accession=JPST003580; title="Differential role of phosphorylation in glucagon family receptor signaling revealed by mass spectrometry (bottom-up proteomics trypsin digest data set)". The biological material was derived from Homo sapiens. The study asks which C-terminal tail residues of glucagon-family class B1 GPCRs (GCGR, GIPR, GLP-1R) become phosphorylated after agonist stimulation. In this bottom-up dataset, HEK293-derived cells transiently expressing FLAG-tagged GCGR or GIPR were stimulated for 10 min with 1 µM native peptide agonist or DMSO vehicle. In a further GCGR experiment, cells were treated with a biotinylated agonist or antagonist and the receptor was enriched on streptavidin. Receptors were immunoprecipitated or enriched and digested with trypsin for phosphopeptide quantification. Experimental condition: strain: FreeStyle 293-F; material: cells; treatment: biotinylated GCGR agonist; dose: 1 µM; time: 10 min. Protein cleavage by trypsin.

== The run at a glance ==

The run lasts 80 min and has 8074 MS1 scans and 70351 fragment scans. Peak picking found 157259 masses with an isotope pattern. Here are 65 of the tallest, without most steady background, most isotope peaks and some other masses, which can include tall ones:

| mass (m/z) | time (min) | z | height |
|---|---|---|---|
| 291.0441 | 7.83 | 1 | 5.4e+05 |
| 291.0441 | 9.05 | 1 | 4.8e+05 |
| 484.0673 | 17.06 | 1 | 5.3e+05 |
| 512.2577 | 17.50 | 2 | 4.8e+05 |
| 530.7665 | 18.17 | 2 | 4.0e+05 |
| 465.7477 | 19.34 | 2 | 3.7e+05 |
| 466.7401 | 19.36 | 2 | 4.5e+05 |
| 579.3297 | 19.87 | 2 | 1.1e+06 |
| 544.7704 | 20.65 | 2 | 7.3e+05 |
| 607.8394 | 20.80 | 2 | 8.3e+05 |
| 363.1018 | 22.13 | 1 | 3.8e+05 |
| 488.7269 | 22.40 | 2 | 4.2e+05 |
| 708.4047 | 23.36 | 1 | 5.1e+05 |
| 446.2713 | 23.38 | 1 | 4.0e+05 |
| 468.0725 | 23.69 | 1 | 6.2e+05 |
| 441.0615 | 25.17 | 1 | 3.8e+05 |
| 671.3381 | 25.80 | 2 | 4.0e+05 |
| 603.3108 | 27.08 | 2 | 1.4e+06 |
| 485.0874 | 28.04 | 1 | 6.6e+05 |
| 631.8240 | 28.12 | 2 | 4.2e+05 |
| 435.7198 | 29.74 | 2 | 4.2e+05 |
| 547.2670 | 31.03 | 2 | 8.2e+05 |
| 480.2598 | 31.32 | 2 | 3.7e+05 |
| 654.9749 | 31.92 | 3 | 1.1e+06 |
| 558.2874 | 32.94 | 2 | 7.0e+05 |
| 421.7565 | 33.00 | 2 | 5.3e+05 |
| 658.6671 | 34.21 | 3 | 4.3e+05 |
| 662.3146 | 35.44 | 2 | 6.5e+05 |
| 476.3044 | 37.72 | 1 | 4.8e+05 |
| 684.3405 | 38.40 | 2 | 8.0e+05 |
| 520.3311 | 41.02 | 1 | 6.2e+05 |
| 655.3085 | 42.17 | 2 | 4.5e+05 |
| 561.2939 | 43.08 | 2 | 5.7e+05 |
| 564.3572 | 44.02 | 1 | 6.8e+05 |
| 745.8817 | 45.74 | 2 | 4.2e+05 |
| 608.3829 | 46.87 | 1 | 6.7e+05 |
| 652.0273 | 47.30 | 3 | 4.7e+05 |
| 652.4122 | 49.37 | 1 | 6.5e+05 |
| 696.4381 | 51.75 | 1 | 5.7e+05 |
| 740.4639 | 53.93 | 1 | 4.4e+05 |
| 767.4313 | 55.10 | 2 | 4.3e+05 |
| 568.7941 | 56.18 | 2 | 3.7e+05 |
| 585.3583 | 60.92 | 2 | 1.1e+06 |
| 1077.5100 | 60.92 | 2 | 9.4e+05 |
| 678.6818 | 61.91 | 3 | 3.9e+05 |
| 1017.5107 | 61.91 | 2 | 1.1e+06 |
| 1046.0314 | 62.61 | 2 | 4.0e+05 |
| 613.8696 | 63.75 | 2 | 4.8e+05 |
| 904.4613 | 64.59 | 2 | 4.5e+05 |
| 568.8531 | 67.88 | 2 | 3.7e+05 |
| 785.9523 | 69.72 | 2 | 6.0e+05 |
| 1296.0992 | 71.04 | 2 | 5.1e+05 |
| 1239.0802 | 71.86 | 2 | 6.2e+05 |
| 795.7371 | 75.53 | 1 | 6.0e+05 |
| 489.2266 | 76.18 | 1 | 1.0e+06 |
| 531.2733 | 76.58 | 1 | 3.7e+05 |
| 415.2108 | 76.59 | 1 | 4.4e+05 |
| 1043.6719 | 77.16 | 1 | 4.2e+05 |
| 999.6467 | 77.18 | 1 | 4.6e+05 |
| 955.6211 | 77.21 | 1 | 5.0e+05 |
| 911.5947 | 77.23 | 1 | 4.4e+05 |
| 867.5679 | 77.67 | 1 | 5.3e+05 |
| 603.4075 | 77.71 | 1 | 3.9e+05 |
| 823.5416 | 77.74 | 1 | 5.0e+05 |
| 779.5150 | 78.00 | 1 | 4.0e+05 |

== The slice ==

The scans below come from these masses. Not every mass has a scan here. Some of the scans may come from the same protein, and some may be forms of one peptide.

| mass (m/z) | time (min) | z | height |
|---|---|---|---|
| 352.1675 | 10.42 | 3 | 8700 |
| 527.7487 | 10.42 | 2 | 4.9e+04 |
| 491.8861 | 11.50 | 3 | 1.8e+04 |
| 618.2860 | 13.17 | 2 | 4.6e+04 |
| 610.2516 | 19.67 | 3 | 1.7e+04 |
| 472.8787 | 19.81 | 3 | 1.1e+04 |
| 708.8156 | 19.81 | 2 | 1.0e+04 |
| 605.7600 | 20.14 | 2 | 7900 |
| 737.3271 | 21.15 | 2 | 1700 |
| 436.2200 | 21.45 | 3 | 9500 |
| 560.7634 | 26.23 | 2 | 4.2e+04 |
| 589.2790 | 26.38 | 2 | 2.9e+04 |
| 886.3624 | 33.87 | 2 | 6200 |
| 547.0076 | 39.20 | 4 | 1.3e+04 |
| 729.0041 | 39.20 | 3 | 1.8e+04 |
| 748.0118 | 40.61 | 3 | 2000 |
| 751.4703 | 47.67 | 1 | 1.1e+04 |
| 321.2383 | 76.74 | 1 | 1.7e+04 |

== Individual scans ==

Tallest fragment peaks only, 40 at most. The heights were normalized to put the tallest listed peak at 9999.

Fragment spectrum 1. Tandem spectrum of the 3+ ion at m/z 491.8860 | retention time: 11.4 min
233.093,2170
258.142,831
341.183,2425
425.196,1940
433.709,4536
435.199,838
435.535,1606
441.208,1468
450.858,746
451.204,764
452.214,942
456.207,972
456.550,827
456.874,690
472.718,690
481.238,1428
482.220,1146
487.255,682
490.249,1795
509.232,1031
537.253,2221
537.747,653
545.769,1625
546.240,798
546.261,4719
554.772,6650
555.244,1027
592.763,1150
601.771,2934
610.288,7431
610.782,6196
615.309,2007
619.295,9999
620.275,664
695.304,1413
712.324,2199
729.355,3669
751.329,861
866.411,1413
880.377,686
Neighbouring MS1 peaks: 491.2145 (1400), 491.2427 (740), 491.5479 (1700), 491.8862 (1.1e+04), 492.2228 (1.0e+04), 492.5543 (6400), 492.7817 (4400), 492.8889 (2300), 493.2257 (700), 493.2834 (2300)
Proposed peptides:
1. [Carbamidomethyl]-MEELHNQEMQK (0.20)
2. MEELH[Carbamidomethyl]NQEMQK (0.10)
Localization is not certain.
Protein: Splicing factor, proline- and glutamine-rich (SFPQ, P23246), if the peptide is right
Peak assignments, taking the likeliest candidate: 258.142 -> y2-NH3

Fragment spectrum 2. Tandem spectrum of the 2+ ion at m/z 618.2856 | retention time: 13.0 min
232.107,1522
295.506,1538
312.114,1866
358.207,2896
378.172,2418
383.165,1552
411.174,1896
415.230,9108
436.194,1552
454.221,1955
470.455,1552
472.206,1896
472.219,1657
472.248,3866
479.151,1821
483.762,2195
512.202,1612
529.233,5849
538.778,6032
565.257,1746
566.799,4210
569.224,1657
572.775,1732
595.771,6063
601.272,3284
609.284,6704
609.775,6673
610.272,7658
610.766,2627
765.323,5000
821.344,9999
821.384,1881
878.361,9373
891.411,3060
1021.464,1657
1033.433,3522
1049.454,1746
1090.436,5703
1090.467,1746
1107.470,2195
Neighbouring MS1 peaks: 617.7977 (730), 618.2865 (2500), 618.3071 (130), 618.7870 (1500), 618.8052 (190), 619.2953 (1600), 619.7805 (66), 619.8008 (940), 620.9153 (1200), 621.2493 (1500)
Proposed peptides:
1. [Carbamidomethyl]-GREEYEGPNK (0.20)
2. GRE[Carbamidomethyl]EYEGPNK (0.10)
Localization is not certain.
Protein: Splicing factor, proline- and glutamine-rich (SFPQ, P23246), if the peptide is right
Peak assignments, taking the likeliest candidate: 358.207 -> y3 | 383.165 -> b3-NH3 | 411.174 -> b6++ | 415.230 -> y4 | 512.202 -> b4-NH3 | 529.233 -> b4 | 609.284 -> precursor-H2O++ | 609.775 -> precursor-NH3++ | 610.272 -> precursor-NH3++ 13C | 821.344 -> b6 | 878.361 -> b7

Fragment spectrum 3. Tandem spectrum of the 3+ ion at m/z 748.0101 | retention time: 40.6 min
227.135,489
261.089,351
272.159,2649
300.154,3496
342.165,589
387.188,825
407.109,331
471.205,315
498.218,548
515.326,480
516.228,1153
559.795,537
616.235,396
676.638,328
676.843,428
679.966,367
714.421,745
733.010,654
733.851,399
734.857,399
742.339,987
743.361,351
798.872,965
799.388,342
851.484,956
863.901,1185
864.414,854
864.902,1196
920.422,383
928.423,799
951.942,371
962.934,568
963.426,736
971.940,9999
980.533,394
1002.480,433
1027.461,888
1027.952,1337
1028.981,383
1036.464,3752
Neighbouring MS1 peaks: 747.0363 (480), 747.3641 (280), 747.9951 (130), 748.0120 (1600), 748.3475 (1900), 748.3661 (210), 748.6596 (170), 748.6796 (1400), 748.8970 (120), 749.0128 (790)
Proposed peptides:
1. [Carbamidomethyl]-LESEMEDAYHEHQANLLR (0.85)
Protein: Splicing factor, proline- and glutamine-rich (SFPQ, P23246)
Peak assignments: 261.089 -> int EM | 272.159 -> a2 | 300.154 -> b2 | 387.188 -> b3 | 498.218 -> b4-H2O | 515.326 -> y4 | 516.228 -> b4 | 714.421 -> y6 | 733.851 -> y12++ | 742.339 -> precursor-NH3+++ | 851.484 -> y7 | 863.901 -> y14++ | 928.423 -> y15++ | 962.934 -> y16-H2O++ | 963.426 -> y16-NH3++ | 971.940 -> y16++ | 980.533 -> y8 | 1027.461 -> y17-H2O++ | 1027.952 -> y17-NH3++ | 1036.464 -> y17++

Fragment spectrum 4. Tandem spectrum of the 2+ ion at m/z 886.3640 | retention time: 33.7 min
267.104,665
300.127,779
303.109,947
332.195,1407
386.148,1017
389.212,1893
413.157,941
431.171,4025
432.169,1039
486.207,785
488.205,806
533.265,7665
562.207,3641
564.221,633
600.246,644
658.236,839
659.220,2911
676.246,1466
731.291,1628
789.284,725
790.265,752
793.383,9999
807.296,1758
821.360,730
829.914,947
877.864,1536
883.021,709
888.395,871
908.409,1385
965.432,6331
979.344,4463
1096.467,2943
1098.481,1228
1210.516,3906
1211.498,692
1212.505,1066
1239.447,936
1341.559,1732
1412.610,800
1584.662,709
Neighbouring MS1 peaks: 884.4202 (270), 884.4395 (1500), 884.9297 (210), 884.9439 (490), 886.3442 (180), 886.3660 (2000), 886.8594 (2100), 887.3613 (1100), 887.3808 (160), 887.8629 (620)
Proposed peptides:
1. MGGGGAMNMGDPYGSGGQK (0.99)
Protein: Splicing factor, proline- and glutamine-rich (SFPQ, P23246)
Peak assignments: 303.109 -> b4 | 332.195 -> y3 | 389.212 -> y4 | 413.157 -> b6-H2O | 431.171 -> b6 | 533.265 -> y6 | 562.207 -> b7 | 658.236 -> b8-H2O | 659.220 -> b8-NH3 | 676.246 -> b8 | 789.284 -> b9-H2O | 790.265 -> b9-NH3 | 793.383 -> y8 | 807.296 -> b9 | 877.864 -> precursor-NH3++ | 908.409 -> y9 | 965.432 -> y10 | 979.344 -> b11 | 1096.467 -> y11 | 1210.516 -> y12 | 1239.447 -> b13 | 1341.559 -> y13 | 1412.610 -> y14

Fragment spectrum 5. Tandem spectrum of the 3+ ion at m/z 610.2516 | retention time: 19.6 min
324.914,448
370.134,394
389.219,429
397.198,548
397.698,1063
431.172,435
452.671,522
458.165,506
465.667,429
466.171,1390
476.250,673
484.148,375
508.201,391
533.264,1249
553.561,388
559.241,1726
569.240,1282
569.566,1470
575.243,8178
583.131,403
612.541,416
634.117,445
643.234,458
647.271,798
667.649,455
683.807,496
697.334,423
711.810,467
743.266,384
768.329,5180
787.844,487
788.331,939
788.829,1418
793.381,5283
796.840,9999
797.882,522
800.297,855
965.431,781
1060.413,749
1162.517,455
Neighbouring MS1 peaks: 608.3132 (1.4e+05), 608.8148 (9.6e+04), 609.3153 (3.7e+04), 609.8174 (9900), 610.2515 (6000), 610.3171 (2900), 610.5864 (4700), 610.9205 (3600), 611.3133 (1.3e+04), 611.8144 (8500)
Proposed peptides:
1. MGGGGAMNM[Carbamidomethyl]GDPYGSGGQK (0.15)
2. [Carbamidomethyl]-MGGGGAMNMGDPYGSGGQK (0.10)
3. MGGGGAM[Carbamidomethyl]NMGDPYGSGGQK (0.05)
Localization is not certain.
Protein: Splicing factor, proline- and glutamine-rich (SFPQ, P23246), if the peptide is right
Peak assignments, taking the likeliest candidate: 389.219 -> y4 | 397.198 -> y8++ | 431.172 -> b6 | 476.250 -> y5 | 533.264 -> y6 | 793.381 -> y8 | 965.431 -> y10

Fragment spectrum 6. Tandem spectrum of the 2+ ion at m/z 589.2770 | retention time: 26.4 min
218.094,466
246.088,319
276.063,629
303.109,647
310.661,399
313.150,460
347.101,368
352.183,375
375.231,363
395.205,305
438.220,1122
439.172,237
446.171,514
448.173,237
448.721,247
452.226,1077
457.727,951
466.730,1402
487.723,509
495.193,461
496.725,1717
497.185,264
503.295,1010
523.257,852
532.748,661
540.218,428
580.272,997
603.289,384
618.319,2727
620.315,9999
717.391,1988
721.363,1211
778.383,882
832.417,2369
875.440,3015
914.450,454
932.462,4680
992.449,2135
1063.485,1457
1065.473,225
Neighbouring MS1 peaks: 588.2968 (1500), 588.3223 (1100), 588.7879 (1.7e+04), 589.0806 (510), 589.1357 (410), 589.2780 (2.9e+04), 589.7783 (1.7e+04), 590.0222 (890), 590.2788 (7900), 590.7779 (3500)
Proposed peptides:
1. [Carbamidomethyl]-GMGPGTPAGYGR (0.75)
2. GM[Carbamidomethyl]GPGTPAGYGR (0.10)
Localization is not certain.
Protein: Splicing factor, proline- and glutamine-rich (SFPQ, P23246)
Peak assignments, taking the likeliest candidate: 218.094 -> a2 | 246.088 -> b2 | 303.109 -> b3 | 310.661 -> y6++ | 313.150 -> int GPGT | 352.183 -> y7-H2O++ | 395.205 -> y3 | 438.220 -> y9++ | 439.172 -> b5-H2O | 452.226 -> y4 | 457.727 -> y10-H2O++ | 466.730 -> y10++ | 523.257 -> y5 | 540.218 -> b6-H2O | 580.272 -> precursor-H2O++ | 603.289 -> y6-NH3 | 620.315 -> y6 | 721.363 -> y7 | 778.383 -> y8 | 875.440 -> y9 | 914.450 -> y10-H2O | 932.462 -> y10 | 1063.485 -> y11

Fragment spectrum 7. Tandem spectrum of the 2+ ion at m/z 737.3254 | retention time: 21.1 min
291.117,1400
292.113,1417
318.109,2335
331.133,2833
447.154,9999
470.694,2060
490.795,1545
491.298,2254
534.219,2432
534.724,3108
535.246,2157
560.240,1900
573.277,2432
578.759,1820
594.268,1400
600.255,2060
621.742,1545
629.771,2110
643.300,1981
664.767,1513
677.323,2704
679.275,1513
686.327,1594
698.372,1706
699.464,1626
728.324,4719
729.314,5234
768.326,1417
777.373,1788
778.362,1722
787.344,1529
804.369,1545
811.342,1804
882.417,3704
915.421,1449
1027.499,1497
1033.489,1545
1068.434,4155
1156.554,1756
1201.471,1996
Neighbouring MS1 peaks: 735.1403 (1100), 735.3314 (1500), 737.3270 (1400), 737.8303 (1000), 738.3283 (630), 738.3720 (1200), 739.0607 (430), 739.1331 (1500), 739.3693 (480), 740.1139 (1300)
Proposed peptides:
1. [Carbamidomethyl]-MEELHNQEMQK (0.85)
Protein: Splicing factor, proline- and glutamine-rich (SFPQ, P23246)
Peak assignments: 318.109 -> b2 | 447.154 -> b3 | 534.724 -> b8++ | 535.246 -> y4 | 560.240 -> b4 | 600.255 -> b9++ | 643.300 -> y10++ | 679.275 -> b5-H2O | 728.324 -> precursor-H2O++ | 811.342 -> b6 | 1027.499 -> y8 | 1068.434 -> b8 | 1156.554 -> y9

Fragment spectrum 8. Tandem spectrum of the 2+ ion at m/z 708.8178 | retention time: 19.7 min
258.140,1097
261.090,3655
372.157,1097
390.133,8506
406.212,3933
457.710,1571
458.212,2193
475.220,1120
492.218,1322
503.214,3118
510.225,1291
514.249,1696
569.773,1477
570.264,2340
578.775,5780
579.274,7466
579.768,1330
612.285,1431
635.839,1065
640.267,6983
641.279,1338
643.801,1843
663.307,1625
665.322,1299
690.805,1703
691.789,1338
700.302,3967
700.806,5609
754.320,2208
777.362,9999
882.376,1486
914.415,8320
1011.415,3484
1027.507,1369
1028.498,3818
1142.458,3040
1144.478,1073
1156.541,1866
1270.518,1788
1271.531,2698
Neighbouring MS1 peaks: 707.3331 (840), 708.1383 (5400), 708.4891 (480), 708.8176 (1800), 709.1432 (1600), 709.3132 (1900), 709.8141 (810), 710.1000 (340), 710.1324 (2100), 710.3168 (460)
Relative to scan 7, the neutral mass is about 57.02 Da lighter. The peaks in common include scan 7's y8 and y9. Shifted by that mass: scan 7's b2 to 261.090, b3 to 390.133, b4 to 503.214, b6 to 754.320, b8 to 1011.415.
Proposed peptides:
1. MEELHNQEMQK (0.99)
Protein: Splicing factor, proline- and glutamine-rich (SFPQ, P23246)
Peak assignments: 261.090 -> b2 | 390.133 -> b3 | 406.212 -> y3 | 457.710 -> y7++ | 475.220 -> a4 | 503.214 -> b4 | 514.249 -> y8++ | 569.773 -> y9-H2O++ | 570.264 -> y9-NH3++ | 578.775 -> y9++ | 579.274 -> y9++ 13C | 612.285 -> a5 | 640.267 -> b5 | 663.307 -> y5 | 700.302 -> precursor-NH3++ | 700.806 -> precursor-NH3++ 13C | 754.320 -> b6 | 777.362 -> y6 | 882.376 -> b7 | 914.415 -> y7 | 1011.415 -> b8 | 1027.507 -> y8 | 1142.458 -> b9 | 1156.541 -> y9 | 1270.518 -> b10 | 1271.531 -> b10 13C

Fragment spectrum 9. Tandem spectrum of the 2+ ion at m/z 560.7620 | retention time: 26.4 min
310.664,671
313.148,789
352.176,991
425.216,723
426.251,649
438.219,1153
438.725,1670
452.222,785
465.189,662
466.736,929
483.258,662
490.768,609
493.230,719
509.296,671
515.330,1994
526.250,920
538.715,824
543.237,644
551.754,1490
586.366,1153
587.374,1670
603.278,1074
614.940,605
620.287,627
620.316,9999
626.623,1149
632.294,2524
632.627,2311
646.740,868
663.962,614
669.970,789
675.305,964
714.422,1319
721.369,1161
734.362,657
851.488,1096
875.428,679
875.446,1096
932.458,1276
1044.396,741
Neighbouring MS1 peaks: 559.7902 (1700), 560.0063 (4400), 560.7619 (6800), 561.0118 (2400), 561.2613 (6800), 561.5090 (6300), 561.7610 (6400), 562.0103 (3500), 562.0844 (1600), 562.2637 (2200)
Proposed peptides:
1. GMGPGTPAGYGR (0.90)
Protein: Splicing factor, proline- and glutamine-rich (SFPQ, P23246)
Peak assignments: 310.664 -> y6++ | 313.148 -> int GPGT | 352.176 -> y7-H2O++ | 438.219 -> y9++ | 452.222 -> y4 | 466.736 -> y10++ | 551.754 -> precursor-H2O++ | 603.278 -> y6-NH3 | 620.316 -> y6 | 721.369 -> y7 | 875.428 -> y9 | 932.458 -> y10

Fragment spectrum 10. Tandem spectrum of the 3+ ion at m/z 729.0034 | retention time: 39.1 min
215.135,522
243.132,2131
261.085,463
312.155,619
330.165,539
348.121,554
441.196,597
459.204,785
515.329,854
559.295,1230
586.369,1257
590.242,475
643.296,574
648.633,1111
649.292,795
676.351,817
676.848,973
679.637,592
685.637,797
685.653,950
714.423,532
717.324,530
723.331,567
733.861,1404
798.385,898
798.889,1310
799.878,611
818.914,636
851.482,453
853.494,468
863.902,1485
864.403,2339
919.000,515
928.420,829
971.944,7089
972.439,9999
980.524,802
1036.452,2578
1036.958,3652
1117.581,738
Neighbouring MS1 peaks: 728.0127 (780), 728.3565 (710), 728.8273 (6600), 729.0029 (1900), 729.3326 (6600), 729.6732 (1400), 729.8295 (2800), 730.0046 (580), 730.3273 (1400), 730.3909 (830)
Compared with scan 3, this peptide measures about 57.02 Da lighter. The peaks in common include scan 3's y6, y7, y8, y12++, y14++, y15++, y16++ and y17++. Shifted by that mass: scan 3's b2 to 243.132, b3 to 330.165, b4 to 459.204.
Proposed peptides:
1. LESEMEDAYHEHQANLLR (0.99)
Protein: Splicing factor, proline- and glutamine-rich (SFPQ, P23246)
Peak assignments: 215.135 -> a2 | 243.132 -> b2 | 312.155 -> b3-H2O | 330.165 -> b3 | 348.121 -> int SEM | 441.196 -> b4-H2O | 459.204 -> b4 | 515.329 -> y4 | 559.295 -> y9++ | 586.369 -> y5 | 590.242 -> b5 | 676.351 -> y11++ | 676.848 -> y11++ 13C | 714.423 -> y6 | 723.331 -> precursor-NH3+++ | 733.861 -> y12++ | 798.385 -> y13++ | 798.889 -> y13++ 13C | 851.482 -> y7 | 863.902 -> y14++ | 864.403 -> y14++ 13C | 928.420 -> y15++ | 971.944 -> y16++ | 972.439 -> y16++ 13C | 980.524 -> y8 | 1036.452 -> y17++ | 1036.958 -> y17++ 13C | 1117.581 -> y9

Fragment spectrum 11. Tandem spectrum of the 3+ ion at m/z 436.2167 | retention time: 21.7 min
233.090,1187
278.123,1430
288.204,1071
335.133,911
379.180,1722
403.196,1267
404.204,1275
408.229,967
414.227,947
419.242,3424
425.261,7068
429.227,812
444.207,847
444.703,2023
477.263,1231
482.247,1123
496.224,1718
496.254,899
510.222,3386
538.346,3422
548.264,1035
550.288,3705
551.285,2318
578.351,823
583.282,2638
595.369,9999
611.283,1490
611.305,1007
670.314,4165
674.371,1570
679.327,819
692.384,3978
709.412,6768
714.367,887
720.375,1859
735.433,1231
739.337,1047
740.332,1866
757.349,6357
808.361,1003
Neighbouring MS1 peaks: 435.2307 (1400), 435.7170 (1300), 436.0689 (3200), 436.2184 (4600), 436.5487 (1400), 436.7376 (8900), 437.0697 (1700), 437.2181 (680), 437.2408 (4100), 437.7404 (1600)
Proposed peptides:
1. [Carbamidomethyl]-RREEEMMIR (0.60)
2. RRE[Carbamidomethyl]EEMMIR (0.05)
Localization is not certain.
Protein: Splicing factor, proline- and glutamine-rich (SFPQ, P23246), if the peptide is right
Peak assignments, taking the likeliest candidate: 288.204 -> y2 | 379.180 -> b5++ | 419.242 -> y3 | 444.703 -> b6++ | 482.247 -> b3-NH3 | 510.222 -> b7++ | 550.288 -> y4 | 611.283 -> b4-NH3 | 679.327 -> y5 | 739.337 -> b5-H2O | 740.332 -> b5-NH3 | 757.349 -> b5 | 808.361 -> y6

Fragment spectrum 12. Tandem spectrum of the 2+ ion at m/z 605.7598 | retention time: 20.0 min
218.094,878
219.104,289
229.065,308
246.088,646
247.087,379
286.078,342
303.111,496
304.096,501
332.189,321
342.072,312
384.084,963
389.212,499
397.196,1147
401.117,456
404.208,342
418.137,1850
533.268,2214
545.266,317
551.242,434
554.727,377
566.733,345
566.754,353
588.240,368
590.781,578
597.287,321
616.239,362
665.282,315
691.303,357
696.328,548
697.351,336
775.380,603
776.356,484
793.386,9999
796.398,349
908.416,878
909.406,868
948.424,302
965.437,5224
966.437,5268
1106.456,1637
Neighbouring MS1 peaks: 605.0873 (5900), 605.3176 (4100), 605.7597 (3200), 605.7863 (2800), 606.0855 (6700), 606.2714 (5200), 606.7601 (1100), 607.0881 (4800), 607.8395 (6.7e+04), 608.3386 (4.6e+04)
Relative to scan 4, the neutral mass is about 561.21 Da lighter. The peaks in common include scan 4's y3, y4, y6, y8, y9 and y10. Shifted by that mass: that scan's b9 to 246.088 (b2 here), b11 to 418.137 (b4 here).
Proposed peptides:
1. NMGDPYGSGGQK (0.99)
Protein: Splicing factor, proline- and glutamine-rich (SFPQ, P23246)
Peak assignments: 218.094 -> a2 | 229.065 -> b2-NH3 | 246.088 -> b2 | 303.111 -> b3 | 304.096 -> int MGD | 332.189 -> y3 | 389.212 -> y4 | 397.196 -> y8++ | 401.117 -> b4-NH3 | 418.137 -> b4 | 533.268 -> y6 | 696.328 -> y7 | 775.380 -> y8-H2O | 776.356 -> y8-NH3 | 793.386 -> y8 | 908.416 -> y9 | 948.424 -> y10-NH3 | 965.437 -> y10 | 966.437 -> y10 13C

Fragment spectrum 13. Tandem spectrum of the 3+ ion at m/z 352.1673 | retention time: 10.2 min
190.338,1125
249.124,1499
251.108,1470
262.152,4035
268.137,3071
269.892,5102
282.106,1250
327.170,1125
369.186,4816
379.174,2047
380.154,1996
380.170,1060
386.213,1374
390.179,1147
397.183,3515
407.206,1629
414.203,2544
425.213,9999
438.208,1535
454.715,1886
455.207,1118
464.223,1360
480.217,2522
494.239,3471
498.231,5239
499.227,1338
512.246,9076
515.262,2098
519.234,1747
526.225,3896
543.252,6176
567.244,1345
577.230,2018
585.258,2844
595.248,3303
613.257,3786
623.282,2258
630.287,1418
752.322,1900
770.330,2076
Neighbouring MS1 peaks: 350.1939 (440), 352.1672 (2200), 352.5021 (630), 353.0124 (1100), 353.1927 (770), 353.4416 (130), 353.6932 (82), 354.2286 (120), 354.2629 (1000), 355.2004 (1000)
Proposed peptides:
1. QREESYSR (0.99)
Protein: Splicing factor, proline- and glutamine-rich (SFPQ, P23246)
Peak assignments: 262.152 -> y2 | 268.137 -> b2-NH3 | 386.213 -> a3 | 397.183 -> b6++ | 407.206 -> y3-H2O | 414.203 -> b3 | 425.213 -> y3 | 454.715 -> y7-H2O++ | 455.207 -> y7-NH3++ | 494.239 -> y4-H2O | 512.246 -> y4 | 526.225 -> b4-NH3 | 543.252 -> b4 | 613.257 -> b5-NH3 | 623.282 -> y5-H2O | 630.287 -> b5 | 752.322 -> y6-H2O | 770.330 -> y6

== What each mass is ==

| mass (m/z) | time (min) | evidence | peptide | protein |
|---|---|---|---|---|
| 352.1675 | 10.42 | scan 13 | QREESYSR | SFPQ |
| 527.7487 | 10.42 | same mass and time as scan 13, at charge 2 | QREESYSR | SFPQ |
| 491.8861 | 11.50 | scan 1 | [Carbamidomethyl]-MEELHNQEMQK (only a guess) | SFPQ, if the peptide is right |
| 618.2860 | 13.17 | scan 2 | [Carbamidomethyl]-GREEYEGPNK (only a guess) | SFPQ, if the peptide is right |
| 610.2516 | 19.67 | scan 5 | MGGGGAMNM[Carbamidomethyl]GDPYGSGGQK (only a guess) | SFPQ, if the peptide is right |
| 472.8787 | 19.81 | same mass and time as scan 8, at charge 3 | MEELHNQEMQK | SFPQ |
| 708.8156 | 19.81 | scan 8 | MEELHNQEMQK | SFPQ |
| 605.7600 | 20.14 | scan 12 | NMGDPYGSGGQK | SFPQ |
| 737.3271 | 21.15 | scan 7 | [Carbamidomethyl]-MEELHNQEMQK | SFPQ |
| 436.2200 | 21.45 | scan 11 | [Carbamidomethyl]-RREEEMMIR (uncertain) | SFPQ, if the peptide is right |
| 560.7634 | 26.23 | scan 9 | GMGPGTPAGYGR | SFPQ |
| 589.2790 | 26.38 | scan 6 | [Carbamidomethyl]-GMGPGTPAGYGR (site uncertain) | SFPQ |
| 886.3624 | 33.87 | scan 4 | MGGGGAMNMGDPYGSGGQK | SFPQ |
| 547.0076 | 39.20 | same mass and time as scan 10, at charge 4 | LESEMEDAYHEHQANLLR | SFPQ |
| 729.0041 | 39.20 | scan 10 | LESEMEDAYHEHQANLLR | SFPQ |
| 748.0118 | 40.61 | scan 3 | [Carbamidomethyl]-LESEMEDAYHEHQANLLR | SFPQ |
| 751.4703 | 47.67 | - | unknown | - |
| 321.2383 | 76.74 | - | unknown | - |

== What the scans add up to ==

- Scans 3, 4, 6, 7, 8, 9, 10, 12 and 13: 6 peptides of Splicing factor, proline- and glutamine-rich (SFPQ, P23246). These scans cover residues 519-536, 549-559, 592-599, 612-630 and 682-693 of its 707 residues. Scans 1, 2, 5 and 11 may belong here too.